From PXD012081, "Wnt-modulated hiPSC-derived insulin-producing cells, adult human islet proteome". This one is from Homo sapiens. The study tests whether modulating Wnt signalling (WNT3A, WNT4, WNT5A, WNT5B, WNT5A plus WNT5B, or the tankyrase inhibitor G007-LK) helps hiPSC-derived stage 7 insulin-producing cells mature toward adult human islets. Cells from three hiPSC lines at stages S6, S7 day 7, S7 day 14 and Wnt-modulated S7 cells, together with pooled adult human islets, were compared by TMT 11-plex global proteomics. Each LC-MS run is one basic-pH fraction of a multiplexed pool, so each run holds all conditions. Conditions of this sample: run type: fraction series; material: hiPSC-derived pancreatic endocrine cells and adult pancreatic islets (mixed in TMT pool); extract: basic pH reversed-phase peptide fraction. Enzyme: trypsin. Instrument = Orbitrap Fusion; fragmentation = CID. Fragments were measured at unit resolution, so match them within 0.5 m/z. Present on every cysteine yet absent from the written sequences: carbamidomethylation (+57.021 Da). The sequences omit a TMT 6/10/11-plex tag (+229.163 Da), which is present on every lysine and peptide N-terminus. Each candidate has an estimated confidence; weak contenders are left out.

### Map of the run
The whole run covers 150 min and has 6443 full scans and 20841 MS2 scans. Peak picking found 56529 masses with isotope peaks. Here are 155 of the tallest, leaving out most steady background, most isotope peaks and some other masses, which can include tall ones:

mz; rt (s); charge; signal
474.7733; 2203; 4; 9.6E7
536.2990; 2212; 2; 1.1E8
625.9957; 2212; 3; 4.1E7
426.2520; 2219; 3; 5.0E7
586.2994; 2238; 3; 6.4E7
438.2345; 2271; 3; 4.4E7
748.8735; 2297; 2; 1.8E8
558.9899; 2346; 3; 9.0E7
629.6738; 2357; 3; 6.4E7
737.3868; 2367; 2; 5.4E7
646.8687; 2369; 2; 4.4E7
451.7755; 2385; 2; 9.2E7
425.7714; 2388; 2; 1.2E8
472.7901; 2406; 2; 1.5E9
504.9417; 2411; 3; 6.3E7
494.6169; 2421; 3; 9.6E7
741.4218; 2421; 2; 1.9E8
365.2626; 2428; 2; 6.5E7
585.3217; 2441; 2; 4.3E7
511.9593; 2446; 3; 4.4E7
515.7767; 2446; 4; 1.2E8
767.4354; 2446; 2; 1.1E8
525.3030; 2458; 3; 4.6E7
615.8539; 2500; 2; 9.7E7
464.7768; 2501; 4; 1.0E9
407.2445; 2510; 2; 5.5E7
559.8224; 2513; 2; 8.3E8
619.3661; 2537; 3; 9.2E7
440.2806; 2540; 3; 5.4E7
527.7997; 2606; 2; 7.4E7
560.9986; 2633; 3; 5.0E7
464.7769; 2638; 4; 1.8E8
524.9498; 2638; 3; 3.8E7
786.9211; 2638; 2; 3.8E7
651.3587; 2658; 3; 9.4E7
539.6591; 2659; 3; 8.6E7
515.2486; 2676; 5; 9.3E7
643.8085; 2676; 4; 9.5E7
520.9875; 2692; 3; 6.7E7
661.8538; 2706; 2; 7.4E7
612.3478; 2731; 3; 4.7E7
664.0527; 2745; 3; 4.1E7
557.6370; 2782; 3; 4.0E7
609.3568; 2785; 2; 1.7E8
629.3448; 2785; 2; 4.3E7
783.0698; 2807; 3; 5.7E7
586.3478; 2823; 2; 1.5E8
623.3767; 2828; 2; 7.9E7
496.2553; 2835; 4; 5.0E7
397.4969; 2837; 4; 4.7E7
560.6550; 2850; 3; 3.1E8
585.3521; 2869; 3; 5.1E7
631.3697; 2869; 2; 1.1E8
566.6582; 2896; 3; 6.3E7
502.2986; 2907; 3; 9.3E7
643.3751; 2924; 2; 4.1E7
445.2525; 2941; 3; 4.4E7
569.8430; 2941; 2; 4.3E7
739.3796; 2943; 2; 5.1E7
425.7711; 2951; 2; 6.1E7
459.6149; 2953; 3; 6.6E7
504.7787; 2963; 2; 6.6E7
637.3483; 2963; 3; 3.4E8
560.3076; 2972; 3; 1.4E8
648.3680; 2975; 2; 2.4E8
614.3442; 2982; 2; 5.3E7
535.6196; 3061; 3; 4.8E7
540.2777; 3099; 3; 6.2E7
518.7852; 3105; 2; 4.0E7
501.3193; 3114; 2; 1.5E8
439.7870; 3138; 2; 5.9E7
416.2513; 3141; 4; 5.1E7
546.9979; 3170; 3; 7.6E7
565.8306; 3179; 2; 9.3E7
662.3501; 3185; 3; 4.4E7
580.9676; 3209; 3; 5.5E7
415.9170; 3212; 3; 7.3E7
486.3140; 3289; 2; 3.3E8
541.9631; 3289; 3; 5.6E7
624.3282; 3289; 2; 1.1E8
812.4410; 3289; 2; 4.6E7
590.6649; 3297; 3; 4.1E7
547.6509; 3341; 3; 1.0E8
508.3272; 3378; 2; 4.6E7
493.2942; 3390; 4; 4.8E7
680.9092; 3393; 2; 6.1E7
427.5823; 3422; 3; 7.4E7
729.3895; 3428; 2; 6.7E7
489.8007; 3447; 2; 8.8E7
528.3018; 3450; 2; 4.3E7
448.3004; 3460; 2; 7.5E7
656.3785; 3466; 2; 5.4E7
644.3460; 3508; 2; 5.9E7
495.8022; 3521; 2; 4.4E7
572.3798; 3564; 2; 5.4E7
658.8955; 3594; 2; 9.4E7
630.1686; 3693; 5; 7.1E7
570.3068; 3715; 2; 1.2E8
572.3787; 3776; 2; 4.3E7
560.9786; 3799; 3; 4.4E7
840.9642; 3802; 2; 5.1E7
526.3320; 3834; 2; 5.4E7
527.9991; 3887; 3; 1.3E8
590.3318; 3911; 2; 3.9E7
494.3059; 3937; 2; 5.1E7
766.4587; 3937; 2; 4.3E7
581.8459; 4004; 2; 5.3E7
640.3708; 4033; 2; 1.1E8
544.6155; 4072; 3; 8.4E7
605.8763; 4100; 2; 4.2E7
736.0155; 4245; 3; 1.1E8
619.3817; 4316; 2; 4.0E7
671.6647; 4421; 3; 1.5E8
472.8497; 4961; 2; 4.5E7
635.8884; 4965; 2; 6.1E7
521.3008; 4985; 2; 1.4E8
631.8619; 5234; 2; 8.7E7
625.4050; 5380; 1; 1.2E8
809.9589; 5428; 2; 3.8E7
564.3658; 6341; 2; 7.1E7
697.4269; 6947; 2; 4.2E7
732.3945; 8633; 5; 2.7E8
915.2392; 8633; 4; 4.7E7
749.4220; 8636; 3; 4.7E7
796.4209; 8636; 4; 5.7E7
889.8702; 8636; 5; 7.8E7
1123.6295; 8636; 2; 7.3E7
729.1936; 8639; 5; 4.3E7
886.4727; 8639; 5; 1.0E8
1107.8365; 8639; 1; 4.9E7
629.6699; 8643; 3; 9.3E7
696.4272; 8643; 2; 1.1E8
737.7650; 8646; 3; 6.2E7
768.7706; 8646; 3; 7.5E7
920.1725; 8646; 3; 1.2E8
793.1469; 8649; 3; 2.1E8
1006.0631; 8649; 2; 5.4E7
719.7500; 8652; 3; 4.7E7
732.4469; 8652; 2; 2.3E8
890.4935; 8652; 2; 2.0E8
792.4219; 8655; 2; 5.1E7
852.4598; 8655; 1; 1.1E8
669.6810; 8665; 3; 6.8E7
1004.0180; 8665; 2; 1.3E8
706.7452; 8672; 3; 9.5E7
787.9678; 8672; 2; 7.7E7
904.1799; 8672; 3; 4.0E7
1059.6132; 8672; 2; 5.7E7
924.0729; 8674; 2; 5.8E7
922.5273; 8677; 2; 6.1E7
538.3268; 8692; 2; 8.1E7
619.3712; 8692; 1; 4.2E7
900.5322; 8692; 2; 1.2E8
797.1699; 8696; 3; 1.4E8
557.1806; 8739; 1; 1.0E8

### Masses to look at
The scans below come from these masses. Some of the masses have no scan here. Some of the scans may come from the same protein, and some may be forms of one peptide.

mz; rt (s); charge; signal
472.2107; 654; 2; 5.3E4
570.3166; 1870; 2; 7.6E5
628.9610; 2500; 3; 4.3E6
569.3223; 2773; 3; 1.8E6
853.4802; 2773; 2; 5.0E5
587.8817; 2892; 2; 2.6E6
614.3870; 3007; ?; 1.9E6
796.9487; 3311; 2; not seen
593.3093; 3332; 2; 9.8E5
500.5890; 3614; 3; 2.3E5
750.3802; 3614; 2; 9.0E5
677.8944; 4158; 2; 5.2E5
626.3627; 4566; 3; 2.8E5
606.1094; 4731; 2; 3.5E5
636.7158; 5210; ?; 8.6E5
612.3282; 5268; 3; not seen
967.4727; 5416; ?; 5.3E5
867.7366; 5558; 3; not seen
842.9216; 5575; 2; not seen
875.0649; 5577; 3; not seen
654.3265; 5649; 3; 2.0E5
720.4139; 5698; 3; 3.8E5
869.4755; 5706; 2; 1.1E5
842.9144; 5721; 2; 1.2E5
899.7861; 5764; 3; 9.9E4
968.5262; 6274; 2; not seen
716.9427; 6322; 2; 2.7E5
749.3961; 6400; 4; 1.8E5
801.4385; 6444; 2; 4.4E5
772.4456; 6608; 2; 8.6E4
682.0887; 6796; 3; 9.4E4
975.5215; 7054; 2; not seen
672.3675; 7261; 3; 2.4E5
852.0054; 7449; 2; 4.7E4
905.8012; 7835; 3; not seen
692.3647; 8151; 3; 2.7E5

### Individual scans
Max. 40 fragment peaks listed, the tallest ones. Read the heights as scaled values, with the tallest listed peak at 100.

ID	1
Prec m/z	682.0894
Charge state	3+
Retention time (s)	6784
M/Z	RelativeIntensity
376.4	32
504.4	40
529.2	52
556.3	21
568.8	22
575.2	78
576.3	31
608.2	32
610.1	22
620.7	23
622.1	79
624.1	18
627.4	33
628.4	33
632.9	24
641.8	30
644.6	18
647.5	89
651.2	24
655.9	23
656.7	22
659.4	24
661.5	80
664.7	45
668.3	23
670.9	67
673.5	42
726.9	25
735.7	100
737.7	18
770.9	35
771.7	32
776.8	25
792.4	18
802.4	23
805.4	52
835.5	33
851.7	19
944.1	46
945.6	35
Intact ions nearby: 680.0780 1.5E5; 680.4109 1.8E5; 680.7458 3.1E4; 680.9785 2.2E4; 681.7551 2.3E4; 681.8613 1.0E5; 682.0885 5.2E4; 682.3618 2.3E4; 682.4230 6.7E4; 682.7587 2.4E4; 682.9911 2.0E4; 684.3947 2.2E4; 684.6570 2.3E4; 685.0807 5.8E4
Peptide matches:
#1 IKPTSAWNLAQK | 99%
From: PMS1 protein homolog 1 (PMS1, P54277)
Fragment ions: 735.7 [b9^2], 622.1 [b7^2], 575.2 [y3], 529.2 [b6^2], 504.4 [y2], 770.9 [b10^2], 835.5 [b11^2], 376.4 [y1], 576.3 [y3+i], 802.4 [y5], 851.7 [y11^2]

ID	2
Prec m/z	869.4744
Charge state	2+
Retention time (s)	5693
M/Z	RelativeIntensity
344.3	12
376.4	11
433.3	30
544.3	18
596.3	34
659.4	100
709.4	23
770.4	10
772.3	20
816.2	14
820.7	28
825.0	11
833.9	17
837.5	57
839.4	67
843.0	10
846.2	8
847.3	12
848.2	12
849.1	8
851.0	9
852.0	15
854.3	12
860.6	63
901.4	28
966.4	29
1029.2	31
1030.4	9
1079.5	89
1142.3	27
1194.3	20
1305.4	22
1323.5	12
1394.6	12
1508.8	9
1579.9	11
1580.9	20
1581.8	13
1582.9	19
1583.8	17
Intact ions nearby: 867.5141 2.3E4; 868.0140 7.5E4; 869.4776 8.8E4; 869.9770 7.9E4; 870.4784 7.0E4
Peptide matches:
#1 NAEDIEQLYGK | 99%
From: tRNA-splicing endonuclease subunit Sen2 (TSEN2, Q8NCE0)
Fragment ions: 659.4 [b4], 1079.5 [y7], 860.6 [precursor-18^2], 837.5 [y5], 596.3 [y3], 1029.2 [b7], 433.3 [y2], 966.4 [y6], 901.4 [b6], 1142.3 [b8], 709.4 [y4], 1305.4 [b9], 772.3 [b5], 1194.3 [y8], 544.3 [b3], 344.3 [b1], 1323.5 [y9], 1394.6 [y10], 376.4 [y1]

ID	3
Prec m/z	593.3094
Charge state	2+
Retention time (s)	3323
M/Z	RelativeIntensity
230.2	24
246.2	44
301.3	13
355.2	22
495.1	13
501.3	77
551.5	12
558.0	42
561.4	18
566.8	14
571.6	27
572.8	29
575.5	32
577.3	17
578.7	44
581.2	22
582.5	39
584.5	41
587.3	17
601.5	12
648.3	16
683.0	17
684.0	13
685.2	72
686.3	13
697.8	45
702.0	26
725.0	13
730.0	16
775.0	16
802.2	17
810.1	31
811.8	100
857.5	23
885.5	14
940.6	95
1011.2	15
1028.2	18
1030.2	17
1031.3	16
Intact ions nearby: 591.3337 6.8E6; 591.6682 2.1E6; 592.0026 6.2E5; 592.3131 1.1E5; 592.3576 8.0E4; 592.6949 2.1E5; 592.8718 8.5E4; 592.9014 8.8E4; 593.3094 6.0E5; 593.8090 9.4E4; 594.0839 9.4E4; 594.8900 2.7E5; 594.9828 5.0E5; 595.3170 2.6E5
Peptide matches:
#1 VGDFYEAR | 99%
From: Bromodomain adjacent to zinc finger domain protein 2B (BAZ2B, Q9UIF8)
Fragment ions: 940.6 [b6], 501.3 [b3], 685.2 [y5], 246.2 [y2], 584.5 [precursor-18^2], 857.5 [y7], 648.3 [b4], 301.3 [a1], 686.3 [y5+i]

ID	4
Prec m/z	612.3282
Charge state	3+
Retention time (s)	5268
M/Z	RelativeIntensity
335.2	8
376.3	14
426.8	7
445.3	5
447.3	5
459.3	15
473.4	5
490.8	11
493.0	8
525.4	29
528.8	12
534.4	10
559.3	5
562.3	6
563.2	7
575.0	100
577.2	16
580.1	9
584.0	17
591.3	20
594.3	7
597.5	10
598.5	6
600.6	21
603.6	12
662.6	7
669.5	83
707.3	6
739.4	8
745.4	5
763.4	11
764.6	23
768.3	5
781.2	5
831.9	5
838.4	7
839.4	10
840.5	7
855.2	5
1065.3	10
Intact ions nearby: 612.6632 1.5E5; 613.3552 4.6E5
Peptide matches:
#1 EVYCAQSVPAAAALR | 90%
From: Thrombospondin type-1 domain-containing protein 7B (THSD7B, Q9C0I4)
Fragment ions: 575.0 [b8-18^2], 669.5 [y7], 525.4 [b7-18^2], 584.0 [b8^2], 763.4 [b4-18], 490.8 [b6^2], 534.4 [b7^2], 335.2 [y7^2], 781.2 [b4], 768.3 [y8]

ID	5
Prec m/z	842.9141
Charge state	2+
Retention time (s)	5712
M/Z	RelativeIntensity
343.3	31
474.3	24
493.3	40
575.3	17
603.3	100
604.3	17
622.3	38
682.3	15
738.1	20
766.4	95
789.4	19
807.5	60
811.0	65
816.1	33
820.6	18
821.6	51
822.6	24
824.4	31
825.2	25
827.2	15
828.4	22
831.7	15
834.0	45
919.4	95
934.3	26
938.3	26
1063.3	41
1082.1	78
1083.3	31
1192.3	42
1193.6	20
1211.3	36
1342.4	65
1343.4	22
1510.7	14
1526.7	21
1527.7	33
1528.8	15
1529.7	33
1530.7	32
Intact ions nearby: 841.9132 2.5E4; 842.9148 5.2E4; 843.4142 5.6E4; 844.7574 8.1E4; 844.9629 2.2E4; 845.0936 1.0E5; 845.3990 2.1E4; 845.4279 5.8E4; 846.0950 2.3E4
Peptide matches:
#1 LMEYPAEENGFR | 99%
From: Autophagy protein 5 (ATG5, Q9H1Y0)
Fragment ions: 603.3 [b3], 919.4 [y8], 766.4 [b4], 1082.1 [y9], 1342.4 [y11], 834.0 [precursor-18^2], 1192.3 [b8], 1063.3 [b7], 493.3 [y4], 622.3 [y5], 1211.3 [y10], 1083.3 [y9+i], 343.3 [b1], 934.3 [b6], 474.3 [b2], 1343.4 [y11+i], 1193.6 [y10-18], 604.3 [b3+i], 575.3 [a3], 1510.7 [b11]

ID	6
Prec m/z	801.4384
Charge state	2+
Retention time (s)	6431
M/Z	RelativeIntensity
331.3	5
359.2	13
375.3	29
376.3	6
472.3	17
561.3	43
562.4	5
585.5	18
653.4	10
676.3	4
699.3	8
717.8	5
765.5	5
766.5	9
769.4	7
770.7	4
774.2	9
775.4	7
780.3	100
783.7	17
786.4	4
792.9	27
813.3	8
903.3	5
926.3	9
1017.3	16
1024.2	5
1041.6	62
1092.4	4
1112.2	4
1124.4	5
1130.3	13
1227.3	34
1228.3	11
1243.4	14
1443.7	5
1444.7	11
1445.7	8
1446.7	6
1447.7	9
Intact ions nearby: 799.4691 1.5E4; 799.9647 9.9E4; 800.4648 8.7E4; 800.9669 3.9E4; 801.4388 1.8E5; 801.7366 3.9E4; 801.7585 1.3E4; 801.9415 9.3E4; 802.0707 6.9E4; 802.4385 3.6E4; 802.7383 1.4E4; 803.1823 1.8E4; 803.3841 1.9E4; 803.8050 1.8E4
Peptide matches:
#1 ELINNLDADSLR | 99%
From: S1 RNA-binding domain-containing protein 1 (SRBD1, Q8N5C6)
Fragment ions: 1041.6 [b7], 561.3 [y5], 1227.3 [b9], 375.3 [y3], 585.5 [b3], 472.3 [b2], 1017.3 [y9], 1243.4 [y11], 1130.3 [y10], 359.2 [b1], 1228.3 [b9+i], 926.3 [b6], 699.3 [b4], 813.3 [b5], 376.3 [y3+i], 903.3 [y8], 331.3 [a1], 562.4 [y5+i], 676.3 [y6]

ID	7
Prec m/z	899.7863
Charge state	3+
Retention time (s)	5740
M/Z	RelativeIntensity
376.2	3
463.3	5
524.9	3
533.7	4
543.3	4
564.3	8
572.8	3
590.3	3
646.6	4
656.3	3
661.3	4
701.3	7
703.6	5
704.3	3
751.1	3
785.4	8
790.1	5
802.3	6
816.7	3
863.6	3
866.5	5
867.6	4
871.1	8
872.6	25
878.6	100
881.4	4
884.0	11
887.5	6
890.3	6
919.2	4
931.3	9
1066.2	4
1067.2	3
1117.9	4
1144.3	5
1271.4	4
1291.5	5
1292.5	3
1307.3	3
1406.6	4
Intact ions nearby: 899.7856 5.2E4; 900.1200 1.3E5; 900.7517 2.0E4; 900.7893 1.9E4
Peptide matches:
#1 SESQEEM[Oxidation]LQVFNVETHTSK | 99%
From: HEAT repeat-containing protein 1 (HEATR1, Q9H583)
Fragment ions: 884.0 [b13^2], 931.3 [y6], 564.3 [y3], 785.4 [y5-17], 701.3 [y4], 802.3 [y5], 790.1 [b5], 463.3 [y2], 703.6 [b10^2], 1144.3 [y8], 1291.5 [y9], 1066.2 [b7], 919.2 [b6], 1406.6 [b10], 661.3 [b4], 376.2 [y1], 1307.3 [b9], 572.8 [y8^2], 1292.5 [y9+i]

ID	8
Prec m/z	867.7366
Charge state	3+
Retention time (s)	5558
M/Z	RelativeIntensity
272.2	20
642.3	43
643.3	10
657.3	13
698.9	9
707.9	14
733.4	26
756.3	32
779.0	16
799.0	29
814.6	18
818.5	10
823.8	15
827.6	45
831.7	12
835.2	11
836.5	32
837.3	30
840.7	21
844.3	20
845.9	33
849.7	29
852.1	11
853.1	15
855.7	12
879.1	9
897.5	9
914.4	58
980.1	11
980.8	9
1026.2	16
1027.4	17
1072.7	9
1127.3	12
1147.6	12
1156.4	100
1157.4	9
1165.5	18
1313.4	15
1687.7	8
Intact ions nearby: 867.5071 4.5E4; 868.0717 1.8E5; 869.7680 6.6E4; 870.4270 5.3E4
Peptide matches:
#1 VYCNMETGETCISANPSSVPR | 99%
From: Collagen alpha-2(V) chain (COL5A2, P05997)
Fragment ions: 1156.4 [b19-18^2 or a8], 914.4 [y9], 827.6 [y8], 642.3 [y6], 756.3 [y7], 272.2 [y2], 1165.5 [b19^2], 1027.4 [y10], 779.0 [b11-18^2], 1026.2 [b6], 1313.4 [b9], 853.1 [y16^2], 707.9 [b10^2], 657.3 [b9^2], 1127.3 [b7], 835.2 [b12-18^2], 643.3 [y6+i], 1072.7 [b17^2], 897.5 [b5 or y9-17], 698.9 [b10-18^2], 980.8 [b15^2], 1687.7 [b12]

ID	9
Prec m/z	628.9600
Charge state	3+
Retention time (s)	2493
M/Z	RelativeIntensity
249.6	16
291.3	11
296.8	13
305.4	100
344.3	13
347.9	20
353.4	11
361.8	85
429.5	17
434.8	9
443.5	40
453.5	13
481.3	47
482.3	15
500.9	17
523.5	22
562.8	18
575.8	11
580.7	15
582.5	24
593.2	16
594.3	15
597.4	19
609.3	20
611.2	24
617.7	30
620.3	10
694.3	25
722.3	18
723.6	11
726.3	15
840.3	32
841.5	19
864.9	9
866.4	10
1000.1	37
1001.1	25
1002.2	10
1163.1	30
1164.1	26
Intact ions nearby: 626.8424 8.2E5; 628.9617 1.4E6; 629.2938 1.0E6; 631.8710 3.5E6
Peptide matches:
#1 NHQLYCNDCYLR | 99%
From: LIM domain only protein 7 (LMO7, Q8WWI1)
Fragment ions: 305.4 [b3^2], 361.8 [b4^2], 481.3 [b2], 443.5 [b5^2], 840.3 [y6], 582.5 [y8^2], 611.2 [y4], 523.5 [b6^2], 609.3 [b3], 722.3 [b4], 500.9 [y7^2], 593.2 [y4-18], 482.3 [b2+i], 726.3 [y5], 580.7 [b7^2], 344.3 [b1]

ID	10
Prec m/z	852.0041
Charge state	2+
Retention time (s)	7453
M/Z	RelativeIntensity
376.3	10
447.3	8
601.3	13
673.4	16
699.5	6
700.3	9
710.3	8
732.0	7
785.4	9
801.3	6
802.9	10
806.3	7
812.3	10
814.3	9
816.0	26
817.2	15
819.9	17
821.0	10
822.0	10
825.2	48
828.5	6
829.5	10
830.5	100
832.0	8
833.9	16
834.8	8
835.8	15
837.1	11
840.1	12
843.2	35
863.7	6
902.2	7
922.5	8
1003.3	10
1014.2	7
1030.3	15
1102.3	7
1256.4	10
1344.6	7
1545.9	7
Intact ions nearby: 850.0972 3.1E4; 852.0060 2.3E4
Peptide matches:
#1 ELEVTNDIIAK | 99%
From: Centromere-associated protein E (CENPE, Q02224)
Fragment ions: 843.2 [precursor-18^2], 673.4 [y4], 1030.3 [b7], 601.3 [b3], 376.3 [y1], 1003.3 [y7], 1256.4 [b9], 700.3 [b4], 447.3 [y2], 1344.6 [y10], 801.3 [b5]

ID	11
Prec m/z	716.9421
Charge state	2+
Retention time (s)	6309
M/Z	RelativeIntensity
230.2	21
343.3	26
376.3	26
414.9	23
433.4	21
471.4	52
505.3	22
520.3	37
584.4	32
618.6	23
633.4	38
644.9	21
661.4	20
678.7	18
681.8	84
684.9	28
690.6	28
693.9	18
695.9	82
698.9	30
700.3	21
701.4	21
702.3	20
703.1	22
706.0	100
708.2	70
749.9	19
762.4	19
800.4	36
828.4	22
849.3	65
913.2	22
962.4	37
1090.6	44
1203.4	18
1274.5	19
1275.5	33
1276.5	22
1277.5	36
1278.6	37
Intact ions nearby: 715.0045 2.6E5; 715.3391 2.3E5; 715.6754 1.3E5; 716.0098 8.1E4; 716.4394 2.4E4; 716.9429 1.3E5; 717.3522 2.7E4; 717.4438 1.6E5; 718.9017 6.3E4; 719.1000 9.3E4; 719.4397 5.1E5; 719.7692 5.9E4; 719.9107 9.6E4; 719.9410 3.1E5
Peptide matches:
#1 LQISELSGK | 99%
From: Microtubule cross-linking factor 1 (MTCL1, Q9Y4B5)
Fragment ions: 708.2 [precursor-18^2], 849.3 [y6], 471.4 [b2], 1090.6 [y8], 633.4 [y4], 520.3 [y3], 962.4 [y7], 800.4 [b5], 584.4 [b3], 343.3 [b1], 376.3 [y1], 433.4 [y2], 762.4 [y5]

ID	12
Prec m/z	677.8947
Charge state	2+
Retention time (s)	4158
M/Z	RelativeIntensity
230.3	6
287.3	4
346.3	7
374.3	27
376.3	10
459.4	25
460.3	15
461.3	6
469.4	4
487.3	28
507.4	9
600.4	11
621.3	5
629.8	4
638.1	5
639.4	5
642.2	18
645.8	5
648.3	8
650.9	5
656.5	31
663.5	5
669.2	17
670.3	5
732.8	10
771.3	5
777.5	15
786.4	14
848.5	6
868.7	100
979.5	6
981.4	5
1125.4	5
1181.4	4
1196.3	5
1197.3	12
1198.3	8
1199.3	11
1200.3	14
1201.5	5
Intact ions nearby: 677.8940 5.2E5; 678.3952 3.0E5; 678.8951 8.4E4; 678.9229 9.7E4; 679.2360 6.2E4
Peptide matches:
#1 GSIPTYMK | 99%
From: Serine/threonine-protein kinase 38-like (STK38L, Q9Y2H1)
Fragment ions: 868.7 [y5], 487.3 [b3], 374.3 [b2], 459.4 [a3], 669.2 [precursor-18^2], 376.3 [y1], 507.4 [y2], 346.3 [a2], 979.5 [b7], 848.5 [b6], 469.4 [b3-18], 287.3 [b1]

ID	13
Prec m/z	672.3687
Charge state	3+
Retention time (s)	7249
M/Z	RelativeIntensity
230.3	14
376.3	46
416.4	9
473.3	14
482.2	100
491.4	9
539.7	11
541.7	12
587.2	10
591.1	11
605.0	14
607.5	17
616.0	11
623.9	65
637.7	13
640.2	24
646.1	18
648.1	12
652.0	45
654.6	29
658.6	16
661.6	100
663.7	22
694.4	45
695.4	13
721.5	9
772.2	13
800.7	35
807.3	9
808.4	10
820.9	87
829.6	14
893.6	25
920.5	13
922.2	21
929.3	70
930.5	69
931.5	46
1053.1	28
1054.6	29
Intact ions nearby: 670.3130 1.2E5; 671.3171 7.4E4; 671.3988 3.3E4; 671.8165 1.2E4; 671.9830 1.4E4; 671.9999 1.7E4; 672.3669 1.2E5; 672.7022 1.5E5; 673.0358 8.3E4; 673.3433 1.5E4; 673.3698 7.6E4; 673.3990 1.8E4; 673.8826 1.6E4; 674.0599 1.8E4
Peptide matches:
#1 WYDLMDNKDK | 99%
From: Extended synaptotagmin-1 (ESYT1, Q9BSJ8)
Fragment ions: 661.6 [y7^2], 482.2 [y4^2], 820.9 [b9^2], 376.3 [y1], 694.4 [b3], 800.7 [y9^2], 605.0 [y6^2], 473.3 [y2-18], 695.4 [b3+i], 920.5 [b5-18], 539.7 [y5^2], 807.3 [b4], 416.4 [b1], 491.4 [y2]

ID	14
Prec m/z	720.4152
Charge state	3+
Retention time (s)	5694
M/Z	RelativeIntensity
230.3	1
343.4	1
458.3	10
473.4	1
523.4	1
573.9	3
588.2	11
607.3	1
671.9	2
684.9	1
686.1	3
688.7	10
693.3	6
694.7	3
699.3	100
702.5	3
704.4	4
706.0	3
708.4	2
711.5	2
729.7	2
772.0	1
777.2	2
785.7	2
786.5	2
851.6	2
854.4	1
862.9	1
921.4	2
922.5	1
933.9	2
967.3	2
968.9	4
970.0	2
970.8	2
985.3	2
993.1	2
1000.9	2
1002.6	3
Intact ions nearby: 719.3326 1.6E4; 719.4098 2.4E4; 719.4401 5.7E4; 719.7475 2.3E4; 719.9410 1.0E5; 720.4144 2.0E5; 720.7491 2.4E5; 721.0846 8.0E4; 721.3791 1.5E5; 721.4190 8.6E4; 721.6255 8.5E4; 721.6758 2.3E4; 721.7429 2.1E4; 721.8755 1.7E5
Peptide matches:
#1 SASVNKEPVSLPGIM[Oxidation]R | 99%
From: LIM domain only protein 7 (LMO7, Q8WWI1)
Fragment ions: 588.2 [b7^2], 686.1 [b9^2], 702.5 [y6]

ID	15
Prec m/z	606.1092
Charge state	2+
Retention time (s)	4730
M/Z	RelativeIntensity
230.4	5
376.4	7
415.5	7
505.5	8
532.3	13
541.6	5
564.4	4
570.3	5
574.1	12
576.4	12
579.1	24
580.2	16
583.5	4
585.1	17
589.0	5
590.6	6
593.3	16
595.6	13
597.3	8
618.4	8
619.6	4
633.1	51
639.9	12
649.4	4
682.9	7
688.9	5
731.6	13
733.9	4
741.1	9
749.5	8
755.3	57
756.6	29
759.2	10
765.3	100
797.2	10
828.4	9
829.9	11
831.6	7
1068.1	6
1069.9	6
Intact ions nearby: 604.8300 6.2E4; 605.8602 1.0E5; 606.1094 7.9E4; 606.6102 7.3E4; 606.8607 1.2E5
Peptide matches: unassigned

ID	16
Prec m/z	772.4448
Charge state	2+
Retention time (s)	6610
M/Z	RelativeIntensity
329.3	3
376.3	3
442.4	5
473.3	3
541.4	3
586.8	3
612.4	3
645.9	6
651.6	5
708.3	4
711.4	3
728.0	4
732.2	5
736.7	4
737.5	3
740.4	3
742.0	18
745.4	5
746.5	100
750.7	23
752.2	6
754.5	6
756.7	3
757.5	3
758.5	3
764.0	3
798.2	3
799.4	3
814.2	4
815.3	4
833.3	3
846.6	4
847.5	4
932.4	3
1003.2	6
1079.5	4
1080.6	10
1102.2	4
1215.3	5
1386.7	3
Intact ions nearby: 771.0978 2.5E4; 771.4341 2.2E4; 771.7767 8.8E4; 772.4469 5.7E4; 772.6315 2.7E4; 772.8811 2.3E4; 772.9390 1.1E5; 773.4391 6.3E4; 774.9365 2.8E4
Peptide matches:
#1 VLVAVCGVEGGVR | 90%
From: Protein FAM185A (FAM185A, Q8N0U4)
Fragment ions: 1003.2 [y10], 1215.3 [y12], 1102.2 [y11], 612.4 [b4], 932.4 [y9], 711.4 [b5], 833.3 [y8]

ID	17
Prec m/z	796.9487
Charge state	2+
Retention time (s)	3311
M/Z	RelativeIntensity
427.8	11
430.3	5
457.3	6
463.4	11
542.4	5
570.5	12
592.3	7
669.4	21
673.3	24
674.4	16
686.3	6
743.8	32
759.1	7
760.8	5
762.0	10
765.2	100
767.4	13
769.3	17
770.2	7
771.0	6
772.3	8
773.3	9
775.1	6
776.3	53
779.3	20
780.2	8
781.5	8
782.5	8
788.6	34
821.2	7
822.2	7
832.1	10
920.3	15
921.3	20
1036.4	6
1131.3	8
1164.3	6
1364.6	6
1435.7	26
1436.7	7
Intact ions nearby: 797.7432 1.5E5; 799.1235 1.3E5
Peptide matches:
#1 SIQDVTQESK | 70%
#2 none of these | 30%
From: Extended synaptotagmin-1 (ESYT1, Q9BSJ8), if the peptide is right
Fragment ions: 673.3 [b4], 920.3 [y6], 463.4 [y2], 772.3 [b5], 821.2 [y5], 592.3 [y3], 430.3 [b2]

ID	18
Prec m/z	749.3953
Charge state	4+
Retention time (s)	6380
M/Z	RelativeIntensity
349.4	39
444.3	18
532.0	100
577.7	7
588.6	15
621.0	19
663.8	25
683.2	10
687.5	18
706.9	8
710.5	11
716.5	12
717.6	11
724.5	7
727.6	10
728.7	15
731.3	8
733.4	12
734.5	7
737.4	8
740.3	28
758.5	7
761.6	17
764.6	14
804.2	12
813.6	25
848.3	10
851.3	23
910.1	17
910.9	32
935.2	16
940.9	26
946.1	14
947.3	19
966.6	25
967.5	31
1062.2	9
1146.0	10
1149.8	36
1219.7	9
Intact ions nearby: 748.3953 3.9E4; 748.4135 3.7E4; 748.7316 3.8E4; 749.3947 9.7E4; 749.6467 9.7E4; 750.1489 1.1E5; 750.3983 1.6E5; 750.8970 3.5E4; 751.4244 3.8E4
Peptide matches:
#1 RPVDSYDIPKTEEASSGFLPGDR | 99%
From: LIM domain only protein 7 (LMO7, Q8WWI1)
Fragment ions: 532.0 [b7^2], 349.4 [b4^2], 1149.8 [y19^2], 910.9 [y15^2], 967.5 [y16^2], 940.9 [b22^3], 813.6 [b18^3], 663.8 [b13^3], 851.3 [b19^3], 621.0 [b12^3], 947.3 [b6], 444.3 [y4], 687.5 [b14^3 or y6-17], 935.2 [y9], 588.6 [b8^2], 764.6 [b17^3], 716.5 [b15^3], 848.3 [y8], 683.2 [y13^2], 1146.0 [b17^2], 1219.7 [b18^2], 577.7 [b11^3]

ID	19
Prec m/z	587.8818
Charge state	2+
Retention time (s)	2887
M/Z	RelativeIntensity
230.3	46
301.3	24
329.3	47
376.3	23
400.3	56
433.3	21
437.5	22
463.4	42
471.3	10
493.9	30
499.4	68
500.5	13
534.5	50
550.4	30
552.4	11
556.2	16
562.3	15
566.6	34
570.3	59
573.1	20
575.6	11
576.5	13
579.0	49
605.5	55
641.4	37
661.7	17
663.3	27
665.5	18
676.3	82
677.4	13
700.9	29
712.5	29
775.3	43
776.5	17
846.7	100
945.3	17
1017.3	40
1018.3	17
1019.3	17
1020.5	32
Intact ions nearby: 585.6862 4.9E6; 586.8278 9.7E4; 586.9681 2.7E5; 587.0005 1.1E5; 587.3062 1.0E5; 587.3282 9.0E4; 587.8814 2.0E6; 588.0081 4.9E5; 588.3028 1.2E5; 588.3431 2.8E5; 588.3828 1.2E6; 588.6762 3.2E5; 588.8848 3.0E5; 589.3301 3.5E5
Peptide matches:
#1 VAVAAASK | 99%
From: Cellular retinoic acid-binding protein 1 (CRABP1, P29762)
Fragment ions: 846.7 [y7], 676.3 [y5], 499.4 [b3], 570.3 [b4], 400.3 [b2], 605.5 [y4], 534.5 [y3], 579.0 [precursor-18^2], 329.3 [b1], 775.3 [y6], 463.4 [y2], 641.4 [b5], 712.5 [b6], 301.3 [a1], 376.3 [y1], 776.5 [y6+i], 500.5 [b3+i], 677.4 [y5+i], 552.4 [b4-18], 471.3 [a3]

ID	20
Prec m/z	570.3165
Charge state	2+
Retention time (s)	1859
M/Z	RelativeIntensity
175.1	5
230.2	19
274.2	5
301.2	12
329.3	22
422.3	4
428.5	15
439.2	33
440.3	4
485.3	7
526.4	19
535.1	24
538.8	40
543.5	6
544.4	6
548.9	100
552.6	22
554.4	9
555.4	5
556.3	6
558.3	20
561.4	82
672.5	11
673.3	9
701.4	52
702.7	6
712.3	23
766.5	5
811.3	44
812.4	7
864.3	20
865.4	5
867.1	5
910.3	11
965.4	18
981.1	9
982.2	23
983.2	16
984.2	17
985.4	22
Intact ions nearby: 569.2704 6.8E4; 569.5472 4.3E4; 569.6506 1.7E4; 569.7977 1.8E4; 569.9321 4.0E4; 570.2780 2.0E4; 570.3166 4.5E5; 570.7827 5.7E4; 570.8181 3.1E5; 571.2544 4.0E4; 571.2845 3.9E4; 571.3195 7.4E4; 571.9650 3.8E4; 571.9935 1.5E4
Peptide matches:
#1 VVGSEYTR | 99%
From: MAU2 chromatid cohesion factor homolog (MAU2, Q9Y6X3)
Fragment ions: 561.4 [precursor-18^2], 701.4 [b5], 811.3 [y7], 439.2 [y3], 712.3 [y6], 329.3 [b1], 864.3 [b6], 965.4 [b7], 428.5 [b2], 301.2 [a1], 554.4 [b4-18], 485.3 [b3], 812.4 [y7+i], 544.4 [a4], 175.1 [y1], 865.4 [b6+i], 422.3 [y3-17], 440.3 [y3+i]

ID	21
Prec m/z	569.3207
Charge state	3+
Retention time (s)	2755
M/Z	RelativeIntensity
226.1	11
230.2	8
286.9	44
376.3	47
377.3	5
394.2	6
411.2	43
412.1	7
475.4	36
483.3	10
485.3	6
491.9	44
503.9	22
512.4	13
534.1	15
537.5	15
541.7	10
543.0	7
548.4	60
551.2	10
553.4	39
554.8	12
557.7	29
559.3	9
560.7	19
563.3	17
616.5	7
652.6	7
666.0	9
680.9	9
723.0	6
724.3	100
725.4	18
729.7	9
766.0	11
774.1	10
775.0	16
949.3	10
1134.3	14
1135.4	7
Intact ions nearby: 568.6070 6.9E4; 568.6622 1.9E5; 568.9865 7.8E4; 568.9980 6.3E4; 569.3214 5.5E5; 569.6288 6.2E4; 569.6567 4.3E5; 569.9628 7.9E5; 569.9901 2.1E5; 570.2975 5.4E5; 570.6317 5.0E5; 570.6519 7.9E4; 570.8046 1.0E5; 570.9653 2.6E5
Peptide matches:
#1 TETYPQGQPVK | 95%
From: S1 RNA-binding domain-containing protein 1 (SRBD1, Q8N5C6)
Fragment ions: 724.3 [b4], 376.3 [y1], 286.9 [y3^2], 491.9 [y7^2], 411.2 [b5^2], 475.4 [b6^2 or y2], 503.9 [b7^2], 725.4 [b4+i], 563.3 [precursor-18^3], 1134.3 [b8], 949.3 [b6], 666.0 [b10^2], 616.5 [b9^2], 1135.4 [b8+i], 377.3 [y1+i]

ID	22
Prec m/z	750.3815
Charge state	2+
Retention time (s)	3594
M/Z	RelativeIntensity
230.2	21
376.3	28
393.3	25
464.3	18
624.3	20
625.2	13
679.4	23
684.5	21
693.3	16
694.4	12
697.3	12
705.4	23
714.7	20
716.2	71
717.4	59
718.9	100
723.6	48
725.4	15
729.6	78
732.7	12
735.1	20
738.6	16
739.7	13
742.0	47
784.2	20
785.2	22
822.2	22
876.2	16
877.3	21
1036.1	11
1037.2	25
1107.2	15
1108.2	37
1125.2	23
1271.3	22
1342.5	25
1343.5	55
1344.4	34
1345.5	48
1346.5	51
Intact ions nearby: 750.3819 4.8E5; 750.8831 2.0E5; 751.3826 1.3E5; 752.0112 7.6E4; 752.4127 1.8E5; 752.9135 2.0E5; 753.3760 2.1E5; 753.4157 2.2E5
Peptide matches:
#1 YACCPGWK | 99%
From: Epidermal growth factor-like protein 7 (EGFL7, Q9UHF1)
Fragment ions: 716.2 [y4], 376.3 [y1], 393.3 [b1], 784.2 [b4], 624.3 [b3], 464.3 [b2], 876.2 [y5]

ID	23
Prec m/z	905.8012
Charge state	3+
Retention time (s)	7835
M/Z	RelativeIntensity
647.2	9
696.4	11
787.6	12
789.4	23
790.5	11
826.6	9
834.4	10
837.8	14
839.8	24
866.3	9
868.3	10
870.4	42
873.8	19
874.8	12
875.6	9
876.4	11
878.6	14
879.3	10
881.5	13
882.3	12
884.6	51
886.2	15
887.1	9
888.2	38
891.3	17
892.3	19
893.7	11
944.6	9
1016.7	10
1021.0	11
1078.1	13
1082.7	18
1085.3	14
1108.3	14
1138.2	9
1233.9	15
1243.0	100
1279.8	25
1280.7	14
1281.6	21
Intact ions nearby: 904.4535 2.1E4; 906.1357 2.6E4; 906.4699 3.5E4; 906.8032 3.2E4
Peptide matches:
#1 TTEINFKVGEGFEEETVDGR | 90%
From: Cellular retinoic acid-binding protein 1 (CRABP1, P29762)
Fragment ions: 1243.0 [b18^2], 789.4 [b10^2], 891.3 [y14^2 or b12^2], 1085.3 [b15^2], 1078.1 [y17^2], 696.4 [b8^2]

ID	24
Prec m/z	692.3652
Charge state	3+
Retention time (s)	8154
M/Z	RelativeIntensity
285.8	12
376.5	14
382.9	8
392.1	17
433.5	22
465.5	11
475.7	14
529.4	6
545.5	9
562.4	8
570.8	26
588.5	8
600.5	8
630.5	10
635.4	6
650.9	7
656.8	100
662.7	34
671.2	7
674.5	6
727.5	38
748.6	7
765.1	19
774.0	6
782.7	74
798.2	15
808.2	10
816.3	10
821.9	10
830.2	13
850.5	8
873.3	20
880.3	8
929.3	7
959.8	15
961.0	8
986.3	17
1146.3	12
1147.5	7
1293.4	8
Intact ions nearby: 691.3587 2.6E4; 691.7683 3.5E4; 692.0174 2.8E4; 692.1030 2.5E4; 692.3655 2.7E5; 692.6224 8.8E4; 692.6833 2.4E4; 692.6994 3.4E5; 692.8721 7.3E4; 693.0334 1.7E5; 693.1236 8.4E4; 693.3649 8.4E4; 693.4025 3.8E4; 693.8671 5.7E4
Peptide matches:
#1 WLASEGICFPDHGK | 99%
From: Thrombospondin type-1 domain-containing protein 7B (THSD7B, Q9C0I4)
Fragment ions: 782.7 [y5], 433.5 [y2], 765.1 [y12-18^2], 392.1 [y5^2], 376.5 [y1], 285.8 [y3^2], 465.5 [y6^2], 630.5 [y9^2], 821.9 [b12^2 or y13-18^2], 816.3 [b5], 545.5 [y7^2], 600.5 [b3], 850.5 [b13^2], 774.0 [y12^2], 529.4 [b2]

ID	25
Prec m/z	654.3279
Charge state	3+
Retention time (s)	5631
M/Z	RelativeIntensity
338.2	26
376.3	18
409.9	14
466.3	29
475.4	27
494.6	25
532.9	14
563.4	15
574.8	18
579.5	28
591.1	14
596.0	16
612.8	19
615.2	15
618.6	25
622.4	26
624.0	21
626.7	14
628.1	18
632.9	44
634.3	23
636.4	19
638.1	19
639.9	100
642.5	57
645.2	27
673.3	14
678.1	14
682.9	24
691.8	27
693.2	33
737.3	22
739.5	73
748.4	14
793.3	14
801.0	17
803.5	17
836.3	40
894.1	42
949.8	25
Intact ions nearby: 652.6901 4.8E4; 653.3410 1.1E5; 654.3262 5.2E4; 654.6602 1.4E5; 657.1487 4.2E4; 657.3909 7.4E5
Peptide matches:
#1 VQDTYLDCGTLQYR | 99%
From: Plexin-C1 (PLXNC1, O60486)
Fragment ions: 739.5 [b11-18^2], 894.1 [b13^2], 836.3 [b5], 466.3 [y3], 579.5 [y4], 691.8 [b10^2], 338.2 [y2], 682.9 [b10-18^2], 737.3 [y6], 612.8 [b8^2], 803.5 [b12-18^2], 563.4 [y9^2], 532.9 [b7^2], 673.3 [b4], 748.4 [b11^2]

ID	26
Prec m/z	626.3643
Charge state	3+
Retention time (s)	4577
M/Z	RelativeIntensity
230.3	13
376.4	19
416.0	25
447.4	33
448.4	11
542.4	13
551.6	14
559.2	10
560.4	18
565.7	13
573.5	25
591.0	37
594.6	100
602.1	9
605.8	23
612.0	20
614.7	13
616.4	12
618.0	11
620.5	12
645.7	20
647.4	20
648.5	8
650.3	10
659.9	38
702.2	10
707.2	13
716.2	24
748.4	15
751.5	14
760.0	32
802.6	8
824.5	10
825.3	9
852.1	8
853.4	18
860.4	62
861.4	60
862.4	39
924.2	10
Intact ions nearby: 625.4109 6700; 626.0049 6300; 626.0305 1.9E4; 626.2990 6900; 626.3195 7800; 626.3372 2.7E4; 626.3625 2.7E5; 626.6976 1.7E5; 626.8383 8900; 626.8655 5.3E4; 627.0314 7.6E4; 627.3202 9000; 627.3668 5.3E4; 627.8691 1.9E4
Peptide matches:
#1 EAERDVSLTSLAK | 99%
From: Gem-associated protein 4 (GEMIN4, P57678)
Fragment ions: 447.4 [y2], 760.0 [y12^2], 647.4 [y4], 376.4 [y1], 560.4 [y3], 748.4 [y5], 565.7 [b8^2], 542.4 [y3-18], 620.5 [precursor-18^3], 448.4 [y2+i], 559.2 [b3], 648.5 [y4+i]

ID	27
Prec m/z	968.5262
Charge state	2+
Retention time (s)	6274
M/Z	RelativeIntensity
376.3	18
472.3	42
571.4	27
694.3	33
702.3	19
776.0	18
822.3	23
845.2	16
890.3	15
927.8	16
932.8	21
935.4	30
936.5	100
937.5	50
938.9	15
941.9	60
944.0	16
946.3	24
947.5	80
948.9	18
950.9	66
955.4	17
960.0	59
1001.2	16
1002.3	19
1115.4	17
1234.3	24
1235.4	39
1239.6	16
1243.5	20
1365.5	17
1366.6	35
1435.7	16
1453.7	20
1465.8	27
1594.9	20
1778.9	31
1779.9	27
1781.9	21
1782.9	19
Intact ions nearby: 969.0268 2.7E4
Peptide matches:
#1 LEVMGNQLQACSK | 99%
From: Sarcolemmal membrane-associated protein (SLMAP, Q14BN4)
Fragment ions: 472.3 [b2], 694.3 [y4], 935.4 [y6], 571.4 [b3], 822.3 [y5], 702.3 [b4], 376.3 [y1], 1365.5 [y10]

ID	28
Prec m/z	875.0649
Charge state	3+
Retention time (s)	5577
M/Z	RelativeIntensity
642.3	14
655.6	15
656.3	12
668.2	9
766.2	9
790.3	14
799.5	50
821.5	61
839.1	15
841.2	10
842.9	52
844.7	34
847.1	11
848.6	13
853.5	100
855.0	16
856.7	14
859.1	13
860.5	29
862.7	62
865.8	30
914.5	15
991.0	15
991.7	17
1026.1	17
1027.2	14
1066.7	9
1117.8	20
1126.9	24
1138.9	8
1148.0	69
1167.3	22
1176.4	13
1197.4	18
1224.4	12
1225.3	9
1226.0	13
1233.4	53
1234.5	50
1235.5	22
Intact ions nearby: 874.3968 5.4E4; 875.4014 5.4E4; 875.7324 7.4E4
Peptide matches:
#1 VYCNMETGETCISANPSSVPR plus a sodium ion in place of a proton (+21.982 Da), site not determined | 40%
#2 none of these | 60%
From: Collagen alpha-2(V) chain (COL5A2, P05997), if the peptide is right
Fragment ions: 1148.0 [y20^2], 799.5 [y15^2], 1126.9 [b18^2], 991.7 [b15^2], 914.5 [y9], 642.3 [y6], 1176.4 [b19^2], 766.2 [b4], 1066.7 [y19^2]

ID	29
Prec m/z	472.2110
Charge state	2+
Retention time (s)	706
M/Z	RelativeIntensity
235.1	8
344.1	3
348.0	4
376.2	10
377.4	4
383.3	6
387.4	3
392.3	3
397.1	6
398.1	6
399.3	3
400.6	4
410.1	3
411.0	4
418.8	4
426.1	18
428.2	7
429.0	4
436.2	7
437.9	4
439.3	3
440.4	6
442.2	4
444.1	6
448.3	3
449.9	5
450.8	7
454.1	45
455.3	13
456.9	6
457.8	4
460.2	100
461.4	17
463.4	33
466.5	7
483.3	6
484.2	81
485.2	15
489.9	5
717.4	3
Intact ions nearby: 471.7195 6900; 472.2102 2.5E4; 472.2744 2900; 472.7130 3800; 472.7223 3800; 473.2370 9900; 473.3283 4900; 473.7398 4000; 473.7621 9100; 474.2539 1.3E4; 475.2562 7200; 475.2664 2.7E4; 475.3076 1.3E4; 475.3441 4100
Peptide matches: unassigned

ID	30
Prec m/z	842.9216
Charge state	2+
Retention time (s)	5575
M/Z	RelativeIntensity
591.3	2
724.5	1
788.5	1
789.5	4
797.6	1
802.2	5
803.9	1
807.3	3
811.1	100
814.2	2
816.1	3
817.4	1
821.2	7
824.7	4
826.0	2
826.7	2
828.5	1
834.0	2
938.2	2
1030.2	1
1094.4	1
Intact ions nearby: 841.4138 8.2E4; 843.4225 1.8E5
Peptide matches:
#1 SCNPNLM[Oxidation]SFITR | 60%
#2 none of these | 40%
From: Serine incorporator 3 (SERINC3, Q13530), if the peptide is right
Fragment ions: 802.2 [b5], 834.0 [precursor-18^2]

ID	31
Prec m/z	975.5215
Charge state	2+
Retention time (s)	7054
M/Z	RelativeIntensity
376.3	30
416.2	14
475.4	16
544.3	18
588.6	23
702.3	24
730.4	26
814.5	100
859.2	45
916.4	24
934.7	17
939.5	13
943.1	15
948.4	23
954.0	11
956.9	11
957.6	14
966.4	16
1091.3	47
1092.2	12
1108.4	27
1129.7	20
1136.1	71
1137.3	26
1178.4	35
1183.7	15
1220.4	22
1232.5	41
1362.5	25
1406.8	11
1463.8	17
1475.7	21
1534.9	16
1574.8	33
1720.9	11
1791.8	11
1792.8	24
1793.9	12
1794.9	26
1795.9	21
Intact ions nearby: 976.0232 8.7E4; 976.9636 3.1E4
Peptide matches:
#1 GEAGWEGGYPEIVK | 99%
From: RNA cytosine C(5)-methyltransferase NSUN2 (NSUN2, Q08J23)
Fragment ions: 814.5 [y5], 1091.3 [y8], 859.2 [b6], 1574.8 [b13], 376.3 [y1], 730.4 [b5], 1362.5 [b11], 916.4 [b7], 702.3 [a5], 588.6 [y3], 1475.7 [b12], 544.3 [b4], 1463.8 [y11], 475.4 [y2], 966.4 [precursor-18^2], 1534.9 [y12], 416.2 [b2], 1092.2 [y8+i], 1406.8 [y10]

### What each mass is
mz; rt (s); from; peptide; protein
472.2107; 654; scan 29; not assigned; -
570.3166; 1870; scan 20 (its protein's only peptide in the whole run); VVGSEYTR; MAU2 (rests on one peptide)
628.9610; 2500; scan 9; NHQLYCNDCYLR; LMO7
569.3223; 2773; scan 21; TETYPQGQPVK; SRBD1
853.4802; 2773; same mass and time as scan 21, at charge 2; TETYPQGQPVK; SRBD1
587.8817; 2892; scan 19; VAVAAASK; CRABP1
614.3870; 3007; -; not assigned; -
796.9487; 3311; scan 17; SIQDVTQESK (uncertain); ESYT1, if the peptide is right
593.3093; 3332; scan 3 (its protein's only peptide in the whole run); VGDFYEAR; BAZ2B (rests on one peptide)
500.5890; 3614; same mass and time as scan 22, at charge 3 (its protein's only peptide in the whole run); YACCPGWK; EGFL7 (rests on one peptide)
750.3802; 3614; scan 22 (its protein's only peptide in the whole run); YACCPGWK; EGFL7 (rests on one peptide)
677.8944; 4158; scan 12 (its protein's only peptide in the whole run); GSIPTYMK; STK38L (rests on one peptide)
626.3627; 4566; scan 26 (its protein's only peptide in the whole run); EAERDVSLTSLAK; GEMIN4 (rests on one peptide)
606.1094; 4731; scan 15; not assigned; -
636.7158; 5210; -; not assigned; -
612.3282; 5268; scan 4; EVYCAQSVPAAAALR; THSD7B
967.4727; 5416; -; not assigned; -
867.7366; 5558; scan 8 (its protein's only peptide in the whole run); VYCNMETGETCISANPSSVPR; COL5A2 (rests on one peptide)
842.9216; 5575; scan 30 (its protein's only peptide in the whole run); SCNPNLM[Oxidation]SFITR (uncertain); SERINC3, if the peptide is right (rests on one peptide)
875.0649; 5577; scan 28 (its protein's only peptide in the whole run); VYCNMETGETCISANPSSVPR, carrying a sodium ion in place of a proton (+21.982 Da) at an undetermined site (only a guess); COL5A2, if the peptide is right (rests on one peptide)
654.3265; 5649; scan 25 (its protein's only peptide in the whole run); VQDTYLDCGTLQYR; PLXNC1 (rests on one peptide)
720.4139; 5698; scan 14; SASVNKEPVSLPGIM[Oxidation]R; LMO7
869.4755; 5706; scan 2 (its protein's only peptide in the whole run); NAEDIEQLYGK; TSEN2 (rests on one peptide)
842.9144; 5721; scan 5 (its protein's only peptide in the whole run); LMEYPAEENGFR; ATG5 (rests on one peptide)
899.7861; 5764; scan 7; SESQEEM[Oxidation]LQVFNVETHTSK; HEATR1
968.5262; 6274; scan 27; LEVMGNQLQACSK; SLMAP
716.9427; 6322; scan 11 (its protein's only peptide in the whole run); LQISELSGK; MTCL1 (rests on one peptide)
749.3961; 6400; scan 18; RPVDSYDIPKTEEASSGFLPGDR; LMO7
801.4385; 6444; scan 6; ELINNLDADSLR; SRBD1
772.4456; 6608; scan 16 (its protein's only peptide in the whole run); VLVAVCGVEGGVR; FAM185A (rests on one peptide)
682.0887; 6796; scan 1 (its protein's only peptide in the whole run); IKPTSAWNLAQK; PMS1 (rests on one peptide)
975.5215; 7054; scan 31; GEAGWEGGYPEIVK; NSUN2
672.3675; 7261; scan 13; WYDLMDNKDK; ESYT1
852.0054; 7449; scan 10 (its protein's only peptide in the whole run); ELEVTNDIIAK; CENPE (rests on one peptide)
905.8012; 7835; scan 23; TTEINFKVGEGFEEETVDGR; CRABP1
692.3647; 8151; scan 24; WLASEGICFPDHGK; THSD7B

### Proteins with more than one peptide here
- Scans 4 and 24: 2 peptides of Thrombospondin type-1 domain-containing protein 7B (THSD7B, Q9C0I4). These scans cover residues 439-453 and 545-558 of its 1606 residues.
- Scans 6 and 21: 2 peptides of S1 RNA-binding domain-containing protein 1 (SRBD1, Q8N5C6). These scans cover residues 186-196 and 251-262 of its 995 residues.
- Scans 9, 14 and 18: 3 peptides of LIM domain only protein 7 (LMO7, Q8WWI1). These scans cover residues 1396-1418, 1491-1506 and 1663-1674 of its 1683 residues.
- Scans 19 and 23: 2 peptides of Cellular retinoic acid-binding protein 1 (CRABP1, P29762). These scans cover residues 32-39 and 61-80 of its 137 residues.